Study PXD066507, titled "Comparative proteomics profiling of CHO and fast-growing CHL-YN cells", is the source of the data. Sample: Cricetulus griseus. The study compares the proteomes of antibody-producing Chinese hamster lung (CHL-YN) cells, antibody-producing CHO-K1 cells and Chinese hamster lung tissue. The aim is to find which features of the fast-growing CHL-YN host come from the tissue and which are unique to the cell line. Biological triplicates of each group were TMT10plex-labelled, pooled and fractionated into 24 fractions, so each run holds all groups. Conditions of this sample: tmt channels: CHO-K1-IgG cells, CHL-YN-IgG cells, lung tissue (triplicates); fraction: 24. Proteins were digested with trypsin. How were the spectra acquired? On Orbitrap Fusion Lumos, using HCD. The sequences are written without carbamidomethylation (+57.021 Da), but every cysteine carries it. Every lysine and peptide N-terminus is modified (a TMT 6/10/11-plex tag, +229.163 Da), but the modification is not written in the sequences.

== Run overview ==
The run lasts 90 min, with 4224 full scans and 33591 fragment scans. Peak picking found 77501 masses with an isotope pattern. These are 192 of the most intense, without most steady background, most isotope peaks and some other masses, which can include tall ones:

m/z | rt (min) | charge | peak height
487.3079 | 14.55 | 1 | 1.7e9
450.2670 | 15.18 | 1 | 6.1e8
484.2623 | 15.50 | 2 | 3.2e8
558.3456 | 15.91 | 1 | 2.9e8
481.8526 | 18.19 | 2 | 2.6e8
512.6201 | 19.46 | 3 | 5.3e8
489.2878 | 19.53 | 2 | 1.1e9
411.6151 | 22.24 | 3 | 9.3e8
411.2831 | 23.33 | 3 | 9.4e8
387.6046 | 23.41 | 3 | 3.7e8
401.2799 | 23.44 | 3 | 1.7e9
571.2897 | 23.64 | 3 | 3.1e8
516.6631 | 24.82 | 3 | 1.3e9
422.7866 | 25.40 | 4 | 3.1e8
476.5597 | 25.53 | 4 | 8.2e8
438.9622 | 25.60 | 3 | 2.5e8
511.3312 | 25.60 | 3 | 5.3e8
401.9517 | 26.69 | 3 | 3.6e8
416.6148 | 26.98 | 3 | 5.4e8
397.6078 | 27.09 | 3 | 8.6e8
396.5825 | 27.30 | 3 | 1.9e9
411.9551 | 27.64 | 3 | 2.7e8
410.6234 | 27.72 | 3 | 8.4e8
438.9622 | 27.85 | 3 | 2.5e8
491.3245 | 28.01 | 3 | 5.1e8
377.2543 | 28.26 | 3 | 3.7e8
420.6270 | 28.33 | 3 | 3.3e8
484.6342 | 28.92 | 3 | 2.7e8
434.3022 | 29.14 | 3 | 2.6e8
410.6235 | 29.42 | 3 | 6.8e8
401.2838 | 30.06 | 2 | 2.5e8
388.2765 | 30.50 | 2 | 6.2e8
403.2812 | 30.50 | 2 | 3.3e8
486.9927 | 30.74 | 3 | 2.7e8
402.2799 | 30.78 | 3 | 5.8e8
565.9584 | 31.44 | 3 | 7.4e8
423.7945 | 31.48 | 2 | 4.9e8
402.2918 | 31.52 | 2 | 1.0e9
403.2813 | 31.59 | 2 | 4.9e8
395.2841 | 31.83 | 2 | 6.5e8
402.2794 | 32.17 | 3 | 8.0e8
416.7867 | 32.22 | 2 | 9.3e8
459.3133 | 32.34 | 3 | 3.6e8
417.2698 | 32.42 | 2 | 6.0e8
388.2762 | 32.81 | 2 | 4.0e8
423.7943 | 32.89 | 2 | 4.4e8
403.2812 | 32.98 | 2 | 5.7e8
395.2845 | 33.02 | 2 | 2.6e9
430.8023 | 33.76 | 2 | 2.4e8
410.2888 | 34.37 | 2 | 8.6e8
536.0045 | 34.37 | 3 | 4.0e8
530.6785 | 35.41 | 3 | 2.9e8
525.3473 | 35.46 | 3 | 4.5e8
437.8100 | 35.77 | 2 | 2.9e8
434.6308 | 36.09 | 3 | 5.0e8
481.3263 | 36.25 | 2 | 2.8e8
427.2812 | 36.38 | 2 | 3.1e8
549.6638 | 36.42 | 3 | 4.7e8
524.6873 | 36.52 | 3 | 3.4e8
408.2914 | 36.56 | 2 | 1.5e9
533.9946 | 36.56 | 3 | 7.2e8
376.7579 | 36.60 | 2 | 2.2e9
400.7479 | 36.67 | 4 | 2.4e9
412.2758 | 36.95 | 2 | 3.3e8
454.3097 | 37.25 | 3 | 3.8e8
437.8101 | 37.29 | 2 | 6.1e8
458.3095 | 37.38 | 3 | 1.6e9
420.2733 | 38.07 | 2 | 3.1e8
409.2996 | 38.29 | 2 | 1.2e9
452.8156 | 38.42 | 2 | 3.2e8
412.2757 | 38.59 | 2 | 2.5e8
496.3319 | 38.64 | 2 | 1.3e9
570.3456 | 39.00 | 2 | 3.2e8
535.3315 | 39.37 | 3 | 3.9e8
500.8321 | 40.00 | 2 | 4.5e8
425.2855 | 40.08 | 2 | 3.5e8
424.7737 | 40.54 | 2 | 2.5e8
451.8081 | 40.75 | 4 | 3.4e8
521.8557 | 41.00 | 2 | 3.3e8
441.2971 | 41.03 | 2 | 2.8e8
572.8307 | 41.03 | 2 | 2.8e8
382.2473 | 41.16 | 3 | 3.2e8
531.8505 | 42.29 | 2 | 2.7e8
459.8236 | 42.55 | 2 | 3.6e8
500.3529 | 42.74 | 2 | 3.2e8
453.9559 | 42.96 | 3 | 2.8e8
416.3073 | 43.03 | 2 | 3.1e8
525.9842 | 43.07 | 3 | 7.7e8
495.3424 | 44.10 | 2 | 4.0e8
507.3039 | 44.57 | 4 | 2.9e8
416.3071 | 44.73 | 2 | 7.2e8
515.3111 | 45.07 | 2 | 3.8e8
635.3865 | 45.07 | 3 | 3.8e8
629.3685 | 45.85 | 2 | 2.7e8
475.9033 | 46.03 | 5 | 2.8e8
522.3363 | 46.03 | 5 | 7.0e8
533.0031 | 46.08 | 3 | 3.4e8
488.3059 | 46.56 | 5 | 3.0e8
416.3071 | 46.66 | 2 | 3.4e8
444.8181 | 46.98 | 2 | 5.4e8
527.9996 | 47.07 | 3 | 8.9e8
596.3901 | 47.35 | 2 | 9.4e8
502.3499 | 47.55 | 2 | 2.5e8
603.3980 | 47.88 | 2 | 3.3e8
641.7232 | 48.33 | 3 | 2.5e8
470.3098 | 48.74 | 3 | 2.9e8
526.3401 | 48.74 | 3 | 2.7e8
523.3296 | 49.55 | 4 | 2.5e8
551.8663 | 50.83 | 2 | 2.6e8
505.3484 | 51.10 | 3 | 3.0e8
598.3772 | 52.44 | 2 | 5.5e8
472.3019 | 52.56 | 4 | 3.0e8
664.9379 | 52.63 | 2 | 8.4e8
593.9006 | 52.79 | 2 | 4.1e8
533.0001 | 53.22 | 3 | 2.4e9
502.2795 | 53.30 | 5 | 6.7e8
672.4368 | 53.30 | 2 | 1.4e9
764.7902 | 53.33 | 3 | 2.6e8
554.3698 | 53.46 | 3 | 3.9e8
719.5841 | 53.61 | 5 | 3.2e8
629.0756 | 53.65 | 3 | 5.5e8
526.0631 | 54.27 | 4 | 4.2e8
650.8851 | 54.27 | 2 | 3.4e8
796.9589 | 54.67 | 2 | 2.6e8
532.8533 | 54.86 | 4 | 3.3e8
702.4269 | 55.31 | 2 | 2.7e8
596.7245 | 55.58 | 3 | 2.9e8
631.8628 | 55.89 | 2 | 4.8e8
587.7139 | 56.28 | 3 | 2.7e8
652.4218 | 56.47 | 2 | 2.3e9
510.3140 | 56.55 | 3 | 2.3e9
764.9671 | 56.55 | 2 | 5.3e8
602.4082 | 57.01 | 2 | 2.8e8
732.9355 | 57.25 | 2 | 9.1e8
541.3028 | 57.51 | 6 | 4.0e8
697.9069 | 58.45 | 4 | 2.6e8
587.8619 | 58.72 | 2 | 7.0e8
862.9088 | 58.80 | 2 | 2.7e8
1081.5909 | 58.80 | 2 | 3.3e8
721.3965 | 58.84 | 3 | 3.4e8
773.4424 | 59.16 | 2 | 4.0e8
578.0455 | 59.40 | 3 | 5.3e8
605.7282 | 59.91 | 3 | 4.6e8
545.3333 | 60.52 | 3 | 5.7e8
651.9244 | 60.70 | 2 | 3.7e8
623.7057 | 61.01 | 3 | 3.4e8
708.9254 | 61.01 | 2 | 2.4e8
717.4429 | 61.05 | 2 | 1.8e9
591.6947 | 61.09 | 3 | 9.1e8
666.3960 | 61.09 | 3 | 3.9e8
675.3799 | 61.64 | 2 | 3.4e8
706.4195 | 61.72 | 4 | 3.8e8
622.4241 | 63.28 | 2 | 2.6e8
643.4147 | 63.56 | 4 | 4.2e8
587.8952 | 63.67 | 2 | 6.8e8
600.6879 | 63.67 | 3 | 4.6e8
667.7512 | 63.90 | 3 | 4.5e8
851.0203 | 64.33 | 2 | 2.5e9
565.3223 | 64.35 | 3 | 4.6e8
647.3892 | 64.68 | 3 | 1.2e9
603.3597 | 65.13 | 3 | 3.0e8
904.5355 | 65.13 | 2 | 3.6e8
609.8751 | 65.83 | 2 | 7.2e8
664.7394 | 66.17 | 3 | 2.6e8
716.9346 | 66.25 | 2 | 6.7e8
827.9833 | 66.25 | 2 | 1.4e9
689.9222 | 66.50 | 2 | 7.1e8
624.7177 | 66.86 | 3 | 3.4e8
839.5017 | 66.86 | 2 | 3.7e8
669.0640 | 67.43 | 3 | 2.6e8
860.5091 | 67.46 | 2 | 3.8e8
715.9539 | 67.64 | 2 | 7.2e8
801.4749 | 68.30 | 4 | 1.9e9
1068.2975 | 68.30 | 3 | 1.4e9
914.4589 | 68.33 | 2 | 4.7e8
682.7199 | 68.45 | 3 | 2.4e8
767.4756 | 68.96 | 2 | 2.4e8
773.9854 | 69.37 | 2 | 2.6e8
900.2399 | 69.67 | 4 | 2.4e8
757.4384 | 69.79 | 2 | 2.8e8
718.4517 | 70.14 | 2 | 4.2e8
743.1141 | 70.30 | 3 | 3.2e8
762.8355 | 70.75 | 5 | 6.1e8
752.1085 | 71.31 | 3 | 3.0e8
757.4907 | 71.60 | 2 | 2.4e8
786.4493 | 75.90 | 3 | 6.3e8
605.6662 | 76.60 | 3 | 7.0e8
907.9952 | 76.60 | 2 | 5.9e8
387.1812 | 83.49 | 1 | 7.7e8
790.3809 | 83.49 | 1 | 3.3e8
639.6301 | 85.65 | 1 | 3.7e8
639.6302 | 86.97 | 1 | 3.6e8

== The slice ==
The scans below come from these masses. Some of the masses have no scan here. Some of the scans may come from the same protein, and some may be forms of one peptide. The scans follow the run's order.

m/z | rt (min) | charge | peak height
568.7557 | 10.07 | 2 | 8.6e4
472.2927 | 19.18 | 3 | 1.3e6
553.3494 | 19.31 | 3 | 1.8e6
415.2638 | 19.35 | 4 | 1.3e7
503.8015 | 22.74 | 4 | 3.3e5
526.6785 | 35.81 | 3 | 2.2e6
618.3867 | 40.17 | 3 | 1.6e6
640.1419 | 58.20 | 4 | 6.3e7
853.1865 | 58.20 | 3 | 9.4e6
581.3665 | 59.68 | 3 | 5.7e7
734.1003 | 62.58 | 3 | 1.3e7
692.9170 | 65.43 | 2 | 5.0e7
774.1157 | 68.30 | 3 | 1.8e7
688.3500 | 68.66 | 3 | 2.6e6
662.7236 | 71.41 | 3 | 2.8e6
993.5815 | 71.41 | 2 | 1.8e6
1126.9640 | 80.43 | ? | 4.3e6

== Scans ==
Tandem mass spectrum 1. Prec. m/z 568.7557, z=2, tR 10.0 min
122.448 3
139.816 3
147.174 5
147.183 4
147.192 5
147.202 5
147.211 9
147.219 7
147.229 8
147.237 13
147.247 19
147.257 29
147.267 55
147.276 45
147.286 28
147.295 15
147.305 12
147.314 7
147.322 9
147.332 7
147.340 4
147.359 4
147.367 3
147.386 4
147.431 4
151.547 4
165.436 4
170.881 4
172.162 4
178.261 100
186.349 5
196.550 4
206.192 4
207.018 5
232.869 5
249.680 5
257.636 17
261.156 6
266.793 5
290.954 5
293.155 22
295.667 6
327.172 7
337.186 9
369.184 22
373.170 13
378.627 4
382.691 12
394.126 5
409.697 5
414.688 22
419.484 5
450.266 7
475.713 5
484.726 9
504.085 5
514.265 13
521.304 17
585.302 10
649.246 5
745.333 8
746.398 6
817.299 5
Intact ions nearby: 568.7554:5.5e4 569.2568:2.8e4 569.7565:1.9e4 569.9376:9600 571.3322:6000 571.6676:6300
Suggested sequence: M(ox)HACTANS (prob. 90%)
Source protein: NEK6-subfamily protein kinase (Nek7, A0A9J7G443)
Peak annotations:
b5-18^2: 414.69
b3-64: 521.30
b4^2: 373.17
b2: 514.27
b3: 585.30
b4: 745.33
b2-64: 450.27

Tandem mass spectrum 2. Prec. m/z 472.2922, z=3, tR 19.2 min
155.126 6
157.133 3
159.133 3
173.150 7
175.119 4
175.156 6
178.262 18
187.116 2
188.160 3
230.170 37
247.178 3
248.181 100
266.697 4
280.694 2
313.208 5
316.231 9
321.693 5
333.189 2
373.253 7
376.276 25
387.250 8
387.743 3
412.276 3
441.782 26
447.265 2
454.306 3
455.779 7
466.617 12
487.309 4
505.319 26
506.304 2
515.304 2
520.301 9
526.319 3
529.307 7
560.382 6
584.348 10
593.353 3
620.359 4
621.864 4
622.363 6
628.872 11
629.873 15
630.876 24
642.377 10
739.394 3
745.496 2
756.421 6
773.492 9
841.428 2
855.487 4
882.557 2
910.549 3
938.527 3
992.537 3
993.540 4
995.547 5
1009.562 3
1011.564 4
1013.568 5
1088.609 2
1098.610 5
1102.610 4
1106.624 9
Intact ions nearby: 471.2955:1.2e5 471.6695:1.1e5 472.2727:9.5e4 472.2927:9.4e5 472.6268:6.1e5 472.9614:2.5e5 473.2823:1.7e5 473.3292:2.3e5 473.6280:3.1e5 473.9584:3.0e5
Suggested sequence: no peptide assigned

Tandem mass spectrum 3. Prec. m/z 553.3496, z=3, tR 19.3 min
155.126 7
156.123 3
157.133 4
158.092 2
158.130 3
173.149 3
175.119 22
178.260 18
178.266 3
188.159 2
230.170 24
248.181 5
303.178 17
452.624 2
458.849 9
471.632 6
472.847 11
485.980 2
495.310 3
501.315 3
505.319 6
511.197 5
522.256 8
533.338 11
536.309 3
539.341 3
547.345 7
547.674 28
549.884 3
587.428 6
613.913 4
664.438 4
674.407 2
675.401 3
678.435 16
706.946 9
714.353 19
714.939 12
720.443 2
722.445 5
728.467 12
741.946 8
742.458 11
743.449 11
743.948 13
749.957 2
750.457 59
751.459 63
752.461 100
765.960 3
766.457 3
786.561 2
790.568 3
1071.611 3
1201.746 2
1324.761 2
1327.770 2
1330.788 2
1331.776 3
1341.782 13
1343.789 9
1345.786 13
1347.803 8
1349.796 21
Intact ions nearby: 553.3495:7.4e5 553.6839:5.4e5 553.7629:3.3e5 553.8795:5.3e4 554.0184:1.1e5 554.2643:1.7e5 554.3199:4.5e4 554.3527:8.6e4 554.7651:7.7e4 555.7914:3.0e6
Suggested sequence: KKPGQEGAR (prob. 99%)
Source protein: Small ribosomal subunit protein uS9m (Mrps9, G3H5N7)
Peak annotations:
p-17^3: 547.67
intact tag: 230.17
y1: 175.12
y7: 714.35
y3: 303.18
b6^2: 678.44
b8^2: 742.46
b2^2: 472.85
b7^2: 706.95
p-18^3: 547.35
b1: 587.43
b5^2: 613.91
y8: 1071.61
b4^2: 549.88
y8^2: 536.31
y1-17: 158.09

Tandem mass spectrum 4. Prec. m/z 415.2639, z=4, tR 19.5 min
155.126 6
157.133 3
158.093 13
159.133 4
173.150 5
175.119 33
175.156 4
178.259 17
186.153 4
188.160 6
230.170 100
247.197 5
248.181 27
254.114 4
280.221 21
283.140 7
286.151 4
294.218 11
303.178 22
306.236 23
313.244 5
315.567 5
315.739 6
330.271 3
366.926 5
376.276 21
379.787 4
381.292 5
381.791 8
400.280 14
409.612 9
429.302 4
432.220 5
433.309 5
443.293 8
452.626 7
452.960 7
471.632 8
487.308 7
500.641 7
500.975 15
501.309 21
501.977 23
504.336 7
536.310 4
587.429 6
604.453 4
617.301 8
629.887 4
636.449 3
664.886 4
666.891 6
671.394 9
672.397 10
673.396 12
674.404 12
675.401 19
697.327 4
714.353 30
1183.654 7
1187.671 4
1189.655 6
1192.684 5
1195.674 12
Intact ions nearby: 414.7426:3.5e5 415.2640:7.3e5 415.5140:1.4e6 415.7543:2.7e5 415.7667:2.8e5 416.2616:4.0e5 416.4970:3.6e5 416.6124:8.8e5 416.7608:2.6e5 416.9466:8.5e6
Same neutral mass as scan 3, at another charge and at about the same time. Recurring here: that scan's b1, y1, y3, y7 and y8^2.
Suggested sequence: KKPGQEGAR (prob. 99%)
Source protein: Small ribosomal subunit protein uS9m (Mrps9, G3H5N7)
Peak annotations:
intact tag: 230.17
y1: 175.12
y7: 714.35
y3: 303.18
y1-17: 158.09
b1^2: 294.22
b5^3: 409.61
y6: 617.30
b7^3: 471.63
b6^3 iso1: 452.96
b6^3: 452.63
PGQ internal: 283.14
b1: 587.43
b2^3: 315.57
y4: 432.22
b4^3: 366.93
y8^2: 536.31
y3-17: 286.15
y7-17: 697.33

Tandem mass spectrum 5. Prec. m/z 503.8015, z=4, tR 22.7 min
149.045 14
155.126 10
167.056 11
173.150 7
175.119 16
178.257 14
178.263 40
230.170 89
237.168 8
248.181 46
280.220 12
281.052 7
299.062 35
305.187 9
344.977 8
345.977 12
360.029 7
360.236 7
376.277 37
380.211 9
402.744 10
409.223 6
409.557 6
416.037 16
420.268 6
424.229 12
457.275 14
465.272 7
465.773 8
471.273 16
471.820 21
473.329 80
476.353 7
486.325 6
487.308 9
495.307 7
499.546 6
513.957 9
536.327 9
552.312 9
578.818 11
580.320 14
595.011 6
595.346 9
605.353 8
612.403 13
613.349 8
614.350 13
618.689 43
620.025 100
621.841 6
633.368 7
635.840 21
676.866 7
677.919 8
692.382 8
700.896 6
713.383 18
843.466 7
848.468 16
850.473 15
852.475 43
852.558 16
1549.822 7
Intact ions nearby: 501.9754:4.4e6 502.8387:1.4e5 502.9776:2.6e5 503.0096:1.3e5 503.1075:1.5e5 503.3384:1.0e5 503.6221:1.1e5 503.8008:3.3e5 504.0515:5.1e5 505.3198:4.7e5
Suggested sequence: KCGHTNNLRPK (prob. 99%)
Source protein: KxDL motif-containing protein 1 (LOC100757863, A0A8C2MFR1)
Peak annotations:
intact tag: 230.17
y2: 473.33
y1: 376.28
b7^2: 635.84
y10^2: 713.38
b4^2: 471.27
y3-17: 612.40
b7^3: 424.23
b6^2: 578.82
b3^2: 402.74
y7^2: 536.33
b9^3: 513.96
b8^2: 692.38
y2^2: 237.17
y9^2: 633.37
y5-17^2: 420.27
p-17^4: 499.55

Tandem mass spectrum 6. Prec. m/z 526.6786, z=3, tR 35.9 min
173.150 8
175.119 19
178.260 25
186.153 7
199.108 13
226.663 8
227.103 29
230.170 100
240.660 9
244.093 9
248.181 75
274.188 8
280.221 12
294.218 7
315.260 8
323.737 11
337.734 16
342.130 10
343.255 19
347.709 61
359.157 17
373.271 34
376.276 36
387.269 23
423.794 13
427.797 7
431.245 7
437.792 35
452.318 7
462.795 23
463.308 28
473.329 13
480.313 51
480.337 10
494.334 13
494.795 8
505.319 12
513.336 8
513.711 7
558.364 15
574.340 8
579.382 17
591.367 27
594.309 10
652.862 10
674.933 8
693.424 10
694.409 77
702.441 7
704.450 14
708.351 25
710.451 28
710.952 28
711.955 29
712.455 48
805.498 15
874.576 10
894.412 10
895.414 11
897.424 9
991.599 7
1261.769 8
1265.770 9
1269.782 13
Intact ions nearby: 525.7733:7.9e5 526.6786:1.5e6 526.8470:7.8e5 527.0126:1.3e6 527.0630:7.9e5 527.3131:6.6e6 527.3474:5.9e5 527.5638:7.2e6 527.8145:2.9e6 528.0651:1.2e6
Suggested sequence: KSVTIQSK (prob. 99%)
Source protein: Small ribosomal subunit protein uS9m (Mrps9, G3H5N7)
Peak annotations:
intact tag: 230.17
y1: 376.28
b4^2: 437.79
y2: 463.31
y3: 591.37
b3^2: 387.27
b2^2: 337.73
b6^2: 558.36
y5: 805.50
y4: 704.45
b5^2: 494.33
b4: 874.58
y3-17: 574.34
b1^2: 294.22
y7: 991.60

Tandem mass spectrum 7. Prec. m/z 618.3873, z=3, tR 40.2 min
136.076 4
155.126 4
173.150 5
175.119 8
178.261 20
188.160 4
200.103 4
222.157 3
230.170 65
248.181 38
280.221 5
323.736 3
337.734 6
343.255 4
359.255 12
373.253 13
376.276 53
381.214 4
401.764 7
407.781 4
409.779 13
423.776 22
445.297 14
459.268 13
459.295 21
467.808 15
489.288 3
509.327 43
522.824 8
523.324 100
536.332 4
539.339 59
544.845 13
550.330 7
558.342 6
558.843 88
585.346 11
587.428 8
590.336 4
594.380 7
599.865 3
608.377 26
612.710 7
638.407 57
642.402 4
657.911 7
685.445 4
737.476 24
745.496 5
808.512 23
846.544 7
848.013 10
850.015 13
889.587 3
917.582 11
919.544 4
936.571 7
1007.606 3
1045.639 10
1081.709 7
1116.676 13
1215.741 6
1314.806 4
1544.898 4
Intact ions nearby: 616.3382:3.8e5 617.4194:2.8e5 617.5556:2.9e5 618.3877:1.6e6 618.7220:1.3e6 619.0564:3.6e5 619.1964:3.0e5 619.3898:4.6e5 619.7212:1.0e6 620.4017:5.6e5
Suggested sequence: KSATAQAVVYK (prob. 99%)
Source protein: Small ribosomal subunit protein uS9m (Mrps9, G3H5N7)
Peak annotations:
b6^2: 523.32
b7^2: 558.84
intact tag: 230.17
y2: 539.34
y3: 638.41
y1: 376.28
b8^2: 608.38
y4: 737.48
y5: 808.51
b4^2: 423.78
b5^2: 459.30
b3^2: 373.25
b7: 1116.68
b5: 917.58
b6: 1045.64
b1: 587.43
y6: 936.57
p-17^3: 612.71
b4: 846.54
b9^2: 657.91
b7-17^2: 550.33
b2^2: 337.73
b8: 1215.74
b3: 745.50
y6-17: 919.54
AQ internal: 200.10
immonium Y: 136.08
b9: 1314.81
b8-17^2: 599.87
a5: 889.59
y7: 1007.61

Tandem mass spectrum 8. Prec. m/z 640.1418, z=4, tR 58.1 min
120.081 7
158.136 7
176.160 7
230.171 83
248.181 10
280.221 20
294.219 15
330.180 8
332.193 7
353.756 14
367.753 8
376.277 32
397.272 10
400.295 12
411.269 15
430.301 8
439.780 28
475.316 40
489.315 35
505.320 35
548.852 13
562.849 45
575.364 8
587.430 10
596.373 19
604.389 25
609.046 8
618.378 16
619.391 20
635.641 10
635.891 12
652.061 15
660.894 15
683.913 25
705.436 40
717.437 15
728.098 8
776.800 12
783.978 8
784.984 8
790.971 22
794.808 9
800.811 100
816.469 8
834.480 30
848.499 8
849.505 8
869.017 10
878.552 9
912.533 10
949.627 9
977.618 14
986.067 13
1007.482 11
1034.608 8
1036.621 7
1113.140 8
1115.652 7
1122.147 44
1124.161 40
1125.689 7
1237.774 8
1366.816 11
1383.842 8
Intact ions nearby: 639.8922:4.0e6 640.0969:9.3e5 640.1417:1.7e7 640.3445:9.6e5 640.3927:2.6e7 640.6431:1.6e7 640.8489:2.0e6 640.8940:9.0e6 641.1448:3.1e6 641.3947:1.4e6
Suggested sequence: KFSGVFLEKETVEK (prob. 99%)
Source protein: Indolethylamine N-methyltransferase (Inmt, G3HJL9)
Peak annotations:
intact tag: 230.17
b6^2: 562.85
y4: 705.44
b5^2: 489.32
y2: 505.32
y1: 376.28
y5: 834.48
b4^2: 439.78
y3: 604.39
b8^2: 683.91
y9^2: 790.97
b7^2: 619.39
y6^2: 596.37
b10^3: 618.38
b11^3: 652.06
b1^2: 294.22
b3^2: 411.27
y8^2: 717.44
y7^2: 660.89
b5: 977.62
y13^2: 986.07
p-17^4: 635.89
b8: 1366.82
y12^2: 912.53
p-18^4: 635.64
y11^2: 869.02
b1: 587.43
a5: 949.63
b4: 878.55
b7: 1237.77
b13^3: 728.10
b2^2: 367.75
y5-18: 816.47
b9^3: 575.36
immonium F: 120.08

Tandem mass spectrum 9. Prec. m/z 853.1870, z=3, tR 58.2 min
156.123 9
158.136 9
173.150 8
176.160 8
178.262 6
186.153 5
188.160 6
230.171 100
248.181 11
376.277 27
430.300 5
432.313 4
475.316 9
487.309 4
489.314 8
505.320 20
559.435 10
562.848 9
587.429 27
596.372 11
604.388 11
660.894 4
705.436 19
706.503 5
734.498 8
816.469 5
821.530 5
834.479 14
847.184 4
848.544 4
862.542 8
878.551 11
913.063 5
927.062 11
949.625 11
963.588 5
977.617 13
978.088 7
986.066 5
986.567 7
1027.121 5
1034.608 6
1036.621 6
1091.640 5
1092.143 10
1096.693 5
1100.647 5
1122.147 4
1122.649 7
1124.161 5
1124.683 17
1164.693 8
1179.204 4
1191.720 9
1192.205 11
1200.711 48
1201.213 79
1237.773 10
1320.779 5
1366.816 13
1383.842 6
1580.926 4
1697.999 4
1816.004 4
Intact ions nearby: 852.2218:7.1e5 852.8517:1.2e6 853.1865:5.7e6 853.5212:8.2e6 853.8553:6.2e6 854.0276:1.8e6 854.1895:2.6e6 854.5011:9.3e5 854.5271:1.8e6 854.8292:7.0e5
The same neutral mass as scan 8, at another charge and at about the same time. Recurring here: that scan's y1, y2, y3, y4, y5, y6^2, y7^2 and y13^2.
Suggested sequence: KFSGVFLEKETVEK (prob. 99%)
Source protein: Indolethylamine N-methyltransferase (Inmt, G3HJL9)
Peak annotations:
intact tag: 230.17
y1: 376.28
b1: 587.43
y2: 505.32
y4: 705.44
b6: 1124.68
y5: 834.48
b8: 1366.82
b5: 977.62
y6^2: 596.37
b4: 878.55
a5: 949.63
b10^2: 927.06
y3: 604.39
a1: 559.44
b7: 1237.77
b13^2 iso1: 1092.14
b6^2: 562.85
b9^2: 862.54
b5^2: 489.31
b2: 734.50
y13^2 iso1: 986.57
b13^2: 1091.64
y5-18: 816.47
b3: 821.53
y7: 1320.78
a2: 706.50
b12^2: 1027.12
y13^2: 986.07
a6: 1096.69
p-18^3: 847.18
y2-18: 487.31
y7^2: 660.89
y9: 1580.93

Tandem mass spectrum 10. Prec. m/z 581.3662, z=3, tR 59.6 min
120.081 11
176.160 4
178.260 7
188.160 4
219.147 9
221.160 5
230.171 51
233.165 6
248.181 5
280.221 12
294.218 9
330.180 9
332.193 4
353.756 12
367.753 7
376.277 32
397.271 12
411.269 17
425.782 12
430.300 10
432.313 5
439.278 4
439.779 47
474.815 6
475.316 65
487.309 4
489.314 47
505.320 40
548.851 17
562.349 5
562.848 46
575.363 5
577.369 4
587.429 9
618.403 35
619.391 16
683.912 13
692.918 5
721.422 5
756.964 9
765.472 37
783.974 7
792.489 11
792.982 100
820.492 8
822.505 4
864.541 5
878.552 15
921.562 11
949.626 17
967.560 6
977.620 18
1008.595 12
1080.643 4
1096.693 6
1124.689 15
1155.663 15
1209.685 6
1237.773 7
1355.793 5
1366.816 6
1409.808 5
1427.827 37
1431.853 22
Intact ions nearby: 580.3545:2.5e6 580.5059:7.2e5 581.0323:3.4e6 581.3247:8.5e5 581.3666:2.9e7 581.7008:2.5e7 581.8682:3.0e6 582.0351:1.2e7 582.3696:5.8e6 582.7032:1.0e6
Against scan 8, this peptide measures about 815.46 Da lighter. The peaks in common include scan 8's b5^2, b6^2, b7, b7^2, b8, b8^2, y1 and y2.
Suggested sequence: KFSGVFLEK (prob. 99%)
Source protein: Indolethylamine N-methyltransferase (Inmt, G3HJL9)
Peak annotations:
intact tag: 230.17
b5^2: 489.31
b4^2: 439.78
b6^2: 562.85
y2: 505.32
y4: 765.47
y3: 618.40
y1: 376.28
b5: 977.62
b3^2: 411.27
a5: 949.63
b7^2: 619.39
b4: 878.55
b6: 1124.69
y8: 1155.66
b8^2: 683.91
y7: 1008.60
immonium F: 120.08
y6: 921.56
b1^2: 294.22
b1: 587.43
b2^2: 367.75
b7: 1237.77
a6: 1096.69
b8: 1366.82
p-18^3: 575.36
y5: 864.54
y2-18: 487.31

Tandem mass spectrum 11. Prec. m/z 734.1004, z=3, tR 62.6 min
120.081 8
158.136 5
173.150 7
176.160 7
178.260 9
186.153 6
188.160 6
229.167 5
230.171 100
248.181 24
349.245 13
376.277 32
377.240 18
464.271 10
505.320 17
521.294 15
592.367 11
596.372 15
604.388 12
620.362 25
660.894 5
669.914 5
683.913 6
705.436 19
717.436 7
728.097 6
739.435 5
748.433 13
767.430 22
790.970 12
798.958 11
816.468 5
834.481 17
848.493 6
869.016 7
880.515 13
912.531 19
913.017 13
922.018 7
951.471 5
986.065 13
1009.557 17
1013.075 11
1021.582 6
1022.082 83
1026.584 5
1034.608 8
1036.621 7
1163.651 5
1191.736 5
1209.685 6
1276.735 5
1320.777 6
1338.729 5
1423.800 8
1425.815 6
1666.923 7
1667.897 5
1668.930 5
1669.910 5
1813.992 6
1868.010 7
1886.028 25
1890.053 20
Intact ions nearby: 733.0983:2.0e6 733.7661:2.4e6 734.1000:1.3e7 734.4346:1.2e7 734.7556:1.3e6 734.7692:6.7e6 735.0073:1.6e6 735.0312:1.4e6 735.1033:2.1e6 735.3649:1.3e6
Relative to scan 8, the neutral mass is about 357.26 Da lighter. Recurring here: that scan's y4, y5, y6^2, y7^2, y8^2, y9^2, y11^2 and y12^2. Shifted by that mass: scan 8's b4 to 521.29 (b3 here), b5 to 620.36 (b4 here), b7 to 880.52 (b6 here), b8 to 1009.56 (b7 here).
Suggested sequence: FSGVFLEKETVEK (prob. 99%)
Source protein: Indolethylamine N-methyltransferase (Inmt, G3HJL9)
Peak annotations:
intact tag: 230.17
y1: 376.28
b4: 620.36
b5: 767.43
y4: 705.44
y12^2: 912.53
b1: 377.24
y5: 834.48
y2: 505.32
b7: 1009.56
b3: 521.29
y6^2: 596.37
a1: 349.25
b6: 880.52
b12^2: 913.02
b9^2: 748.43
y9^2: 790.97
y3: 604.39
a4: 592.37
b10^2: 798.96
b2: 464.27
immonium F: 120.08
y11^2: 869.02
y8^2: 717.44
b8^2: 683.91
b11^2: 848.49
p-18^3: 728.10
y7: 1320.78
y7^2: 660.89
y5-18: 816.47
y6: 1191.74
b9-18^2: 739.44

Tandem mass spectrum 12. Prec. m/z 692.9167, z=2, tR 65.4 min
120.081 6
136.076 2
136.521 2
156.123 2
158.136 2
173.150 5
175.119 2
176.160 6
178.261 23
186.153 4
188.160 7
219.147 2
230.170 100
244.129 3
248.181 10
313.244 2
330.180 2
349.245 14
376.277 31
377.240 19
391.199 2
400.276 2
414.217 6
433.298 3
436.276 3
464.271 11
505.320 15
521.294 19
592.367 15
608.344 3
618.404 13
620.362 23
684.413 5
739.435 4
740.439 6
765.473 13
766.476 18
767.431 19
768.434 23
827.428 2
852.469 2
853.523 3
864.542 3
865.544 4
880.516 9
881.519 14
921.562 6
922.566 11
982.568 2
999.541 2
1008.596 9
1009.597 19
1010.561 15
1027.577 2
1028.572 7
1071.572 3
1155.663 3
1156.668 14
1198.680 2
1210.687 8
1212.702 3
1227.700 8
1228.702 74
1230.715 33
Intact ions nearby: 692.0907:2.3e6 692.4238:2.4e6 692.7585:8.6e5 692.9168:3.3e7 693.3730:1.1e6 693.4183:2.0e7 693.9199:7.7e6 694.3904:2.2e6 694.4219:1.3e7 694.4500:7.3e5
Compared with scan 10, this peptide measures about 357.26 Da lighter. Recurring here: scan 10's y1, y2, y3, y4, y5, y6 and y7. Moved by the same mass: scan 10's b4 to 521.29 (b3 here), b5 to 620.36 (b4 here), b6 to 767.43 (b5 here), b7 to 880.52 (b6 here).
Suggested sequence: FSGVFLEK (prob. 99%)
Source protein: Indolethylamine N-methyltransferase (Inmt, G3HJL9)
Peak annotations:
intact tag: 230.17
y1: 376.28
b4: 620.36
b3: 521.29
b5: 767.43
b1: 377.24
y2: 505.32
a4: 592.37
a1: 349.25
y3: 618.40
y4: 765.47
b2: 464.27
y7: 1008.60
b6: 880.52
immonium F: 120.08
y6: 921.56
a5: 739.44
a2: 436.28
y5: 864.54
SGV internal: 244.13
SGVF internal: 391.20

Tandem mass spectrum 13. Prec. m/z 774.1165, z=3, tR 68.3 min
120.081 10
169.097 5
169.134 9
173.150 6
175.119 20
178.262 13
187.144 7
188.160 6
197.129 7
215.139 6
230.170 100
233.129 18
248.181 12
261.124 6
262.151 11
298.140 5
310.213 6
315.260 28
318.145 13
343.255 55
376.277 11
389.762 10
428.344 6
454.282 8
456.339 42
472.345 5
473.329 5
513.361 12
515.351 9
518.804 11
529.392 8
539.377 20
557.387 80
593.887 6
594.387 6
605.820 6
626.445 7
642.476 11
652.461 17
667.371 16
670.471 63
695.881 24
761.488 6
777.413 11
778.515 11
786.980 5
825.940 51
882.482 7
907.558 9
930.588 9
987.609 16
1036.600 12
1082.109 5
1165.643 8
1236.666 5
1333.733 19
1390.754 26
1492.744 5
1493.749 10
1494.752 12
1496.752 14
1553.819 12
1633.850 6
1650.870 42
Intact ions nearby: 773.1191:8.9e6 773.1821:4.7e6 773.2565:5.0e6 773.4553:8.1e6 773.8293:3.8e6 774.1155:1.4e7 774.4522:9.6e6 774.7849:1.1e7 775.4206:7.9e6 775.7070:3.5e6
Suggested sequence: LLTLPYGPAEEEFVKR (prob. 99%)
Source protein: Small ribosomal subunit protein uS9m (Mrps9, G3H5N7)
Peak annotations:
intact tag: 230.17
b3: 557.39
b4: 670.47
b1: 343.26
y12^2: 825.94
b2: 456.34
y12: 1650.87
a1: 315.26
y10: 1390.75
y10^2: 695.88
y1: 175.12
b3-18: 539.38
y9: 1333.73
PY-28 internal: 233.13
b4-18: 652.46
b7: 987.61
y9^2: 667.37
PYG internal: 318.15
y11: 1553.82
y6: 1036.60
a4: 642.48
y6^2: 518.80
y11^2: 777.41
y4: 778.52
y4^2: 389.76
immonium F: 120.08
y2-17: 515.35
b6: 930.59
y5: 907.56
y5^2: 454.28
y7: 1165.64
a3: 529.39
y13^2: 882.48
LT-18 internal: 197.13
LT-28 internal: 187.14
a2: 428.34
PY internal: 261.12
y4-17: 761.49
y12-17: 1633.85
LT internal: 215.14
PA internal: 169.10
PAE internal: 298.14

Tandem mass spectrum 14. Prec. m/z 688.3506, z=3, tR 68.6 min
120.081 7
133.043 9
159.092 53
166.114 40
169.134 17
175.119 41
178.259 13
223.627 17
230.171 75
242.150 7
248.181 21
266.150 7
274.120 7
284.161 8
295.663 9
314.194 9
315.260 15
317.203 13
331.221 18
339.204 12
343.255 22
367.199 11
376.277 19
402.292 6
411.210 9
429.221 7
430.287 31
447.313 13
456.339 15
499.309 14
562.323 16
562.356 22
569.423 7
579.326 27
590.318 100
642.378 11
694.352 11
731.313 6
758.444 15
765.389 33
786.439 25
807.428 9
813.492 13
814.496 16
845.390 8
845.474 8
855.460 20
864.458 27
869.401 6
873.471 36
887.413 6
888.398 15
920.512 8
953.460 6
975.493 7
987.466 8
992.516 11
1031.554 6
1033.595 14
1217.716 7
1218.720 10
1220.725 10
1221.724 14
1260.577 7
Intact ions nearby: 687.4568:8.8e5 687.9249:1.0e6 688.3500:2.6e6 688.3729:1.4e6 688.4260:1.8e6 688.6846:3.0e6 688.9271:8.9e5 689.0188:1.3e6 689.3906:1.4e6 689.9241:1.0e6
Suggested sequence: SLCPVSWVSAWDDRR (prob. 99%)
Source protein: Cytochrome c oxidase subunit (A0A8C2QIW9)
Peak annotations:
b3: 590.32
intact tag: 230.17
immonium W: 159.09
y1: 175.12
y2^2: 166.11
b6: 873.47
b2: 430.29
b5: 786.44
b6-18: 855.46
y2: 331.22
y3^2: 223.63
a3: 562.32
a5: 758.44
y7-17: 888.40
b1: 317.20
immonium C(cam): 133.04
y2-17: 314.19
y8-17: 987.47
PVS internal: 284.16
a6: 845.47
y10-17: 1260.58
SW internal: 274.12
PVS-18 internal: 266.15
y3-17: 429.22
y7-18: 887.41
a2: 402.29

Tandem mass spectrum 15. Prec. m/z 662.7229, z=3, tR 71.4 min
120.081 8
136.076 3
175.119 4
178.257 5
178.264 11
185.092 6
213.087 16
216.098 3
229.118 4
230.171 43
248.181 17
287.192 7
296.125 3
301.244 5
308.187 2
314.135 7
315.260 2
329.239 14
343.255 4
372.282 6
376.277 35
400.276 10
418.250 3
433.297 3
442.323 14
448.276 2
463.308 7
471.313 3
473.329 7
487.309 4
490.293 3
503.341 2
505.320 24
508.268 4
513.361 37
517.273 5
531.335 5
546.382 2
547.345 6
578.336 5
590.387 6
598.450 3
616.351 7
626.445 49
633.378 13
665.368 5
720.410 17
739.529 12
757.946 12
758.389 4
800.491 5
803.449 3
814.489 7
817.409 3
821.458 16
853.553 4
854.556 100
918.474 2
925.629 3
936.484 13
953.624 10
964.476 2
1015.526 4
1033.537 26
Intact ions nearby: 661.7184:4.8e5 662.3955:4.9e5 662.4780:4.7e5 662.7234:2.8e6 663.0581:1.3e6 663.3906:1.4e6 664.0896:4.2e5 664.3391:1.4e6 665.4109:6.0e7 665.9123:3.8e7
Suggested sequence: VLALLDVPDTSQEK (prob. 99%)
Source protein: Golgi-resident adenosine 3',5'-bisphosphate 3'-phosphatase (Bpnt2, A0A9J7FEK6)
Peak annotations:
b6: 854.56
b4: 626.45
intact tag: 230.17
b3: 513.36
y1: 376.28
y7: 1033.54
y2: 505.32
y4: 720.41
PD internal: 213.09
y5: 821.46
b2: 442.32
b1: 329.24
y3: 633.38
y6: 936.48
b5: 739.53
b7: 953.62
y3-17: 616.35
PDT internal: 314.14
PD-28 internal: 185.09
y7^2: 517.27
a1: 301.24
LD internal: 229.12
y7-18: 1015.53
y7-18^2: 508.27
y2-18: 487.31
PDT-18 internal: 296.13
a4: 598.45
y5-18: 803.45
a7: 925.63
SQ internal: 216.10
y6-18: 918.47
y3-18^2: 308.19

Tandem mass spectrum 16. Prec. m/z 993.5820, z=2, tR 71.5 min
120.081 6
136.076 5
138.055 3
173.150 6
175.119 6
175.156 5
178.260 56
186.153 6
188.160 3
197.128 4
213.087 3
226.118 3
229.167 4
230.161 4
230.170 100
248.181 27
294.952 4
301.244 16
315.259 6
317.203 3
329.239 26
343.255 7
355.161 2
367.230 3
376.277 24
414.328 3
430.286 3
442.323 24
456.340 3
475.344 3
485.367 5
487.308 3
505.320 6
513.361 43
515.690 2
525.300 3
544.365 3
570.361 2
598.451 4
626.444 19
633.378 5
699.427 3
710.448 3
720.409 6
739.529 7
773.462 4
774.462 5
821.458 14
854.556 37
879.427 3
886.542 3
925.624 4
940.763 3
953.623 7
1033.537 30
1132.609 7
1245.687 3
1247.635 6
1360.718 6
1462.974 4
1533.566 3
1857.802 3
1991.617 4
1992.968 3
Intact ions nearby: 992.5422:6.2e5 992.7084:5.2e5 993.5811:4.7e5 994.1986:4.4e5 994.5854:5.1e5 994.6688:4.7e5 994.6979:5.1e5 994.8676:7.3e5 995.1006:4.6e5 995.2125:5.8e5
Same neutral mass as scan 15, in a different charge state and at about the same time. The peaks in common include that scan's b6, b7, y1, y2, y3, y4, y5 and y7.
Suggested sequence: VLALLDVPDTSQEK (prob. 99%)
Source protein: Golgi-resident adenosine 3',5'-bisphosphate 3'-phosphatase (Bpnt2, A0A9J7FEK6)
Peak annotations:
intact tag: 230.17
b3: 513.36
b6: 854.56
y7: 1033.54
b1: 329.24
b2: 442.32
y1: 376.28
b4: 626.44
a1: 301.24
y5: 821.46
y8: 1132.61
b7: 953.62
b5: 739.53
y2: 505.32
y4: 720.41
y10: 1360.72
y9: 1247.64
y3: 633.38
a3: 485.37
VP internal: 197.13
a7: 925.62
a4: 598.45
y2-18: 487.31
a2: 414.33
PD internal: 213.09

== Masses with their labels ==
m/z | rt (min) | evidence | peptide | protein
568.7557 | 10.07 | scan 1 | M(ox)HACTANS | Nek7
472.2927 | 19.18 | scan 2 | unlabelled | -
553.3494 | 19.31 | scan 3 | KKPGQEGAR | Mrps9
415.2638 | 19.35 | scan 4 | KKPGQEGAR | Mrps9
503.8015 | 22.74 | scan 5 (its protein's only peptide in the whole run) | KCGHTNNLRPK | KxDL motif-containing protein 1 (A0A8C2MFR1) (rests on one peptide)
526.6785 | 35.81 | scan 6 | KSVTIQSK | Mrps9
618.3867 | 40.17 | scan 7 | KSATAQAVVYK | Mrps9
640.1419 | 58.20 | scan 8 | KFSGVFLEKETVEK | Inmt
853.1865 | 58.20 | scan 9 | KFSGVFLEKETVEK | Inmt
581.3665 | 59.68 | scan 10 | KFSGVFLEK | Inmt
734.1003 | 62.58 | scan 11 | FSGVFLEKETVEK | Inmt
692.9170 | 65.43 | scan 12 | FSGVFLEK | Inmt
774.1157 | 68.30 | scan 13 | LLTLPYGPAEEEFVKR | Mrps9
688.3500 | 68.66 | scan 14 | SLCPVSWVSAWDDRR | Cytochrome c oxidase subunit (A0A8C2QIW9)
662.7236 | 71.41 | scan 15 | VLALLDVPDTSQEK | Bpnt2
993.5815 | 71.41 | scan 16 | VLALLDVPDTSQEK | Bpnt2
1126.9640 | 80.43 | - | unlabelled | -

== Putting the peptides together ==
- Scans 3, 4, 6, 7 and 13: 4 peptides of Small ribosomal subunit protein uS9m (Mrps9, G3H5N7). These scans cover residues 222-237, 240-247, 271-281 and 374-382 of its 390 residues.
- Scans 8, 9, 10, 11 and 12: 4 peptides of Indolethylamine N-methyltransferase (Inmt, G3HJL9). These scans cover residues 211-224 of its 262 residues.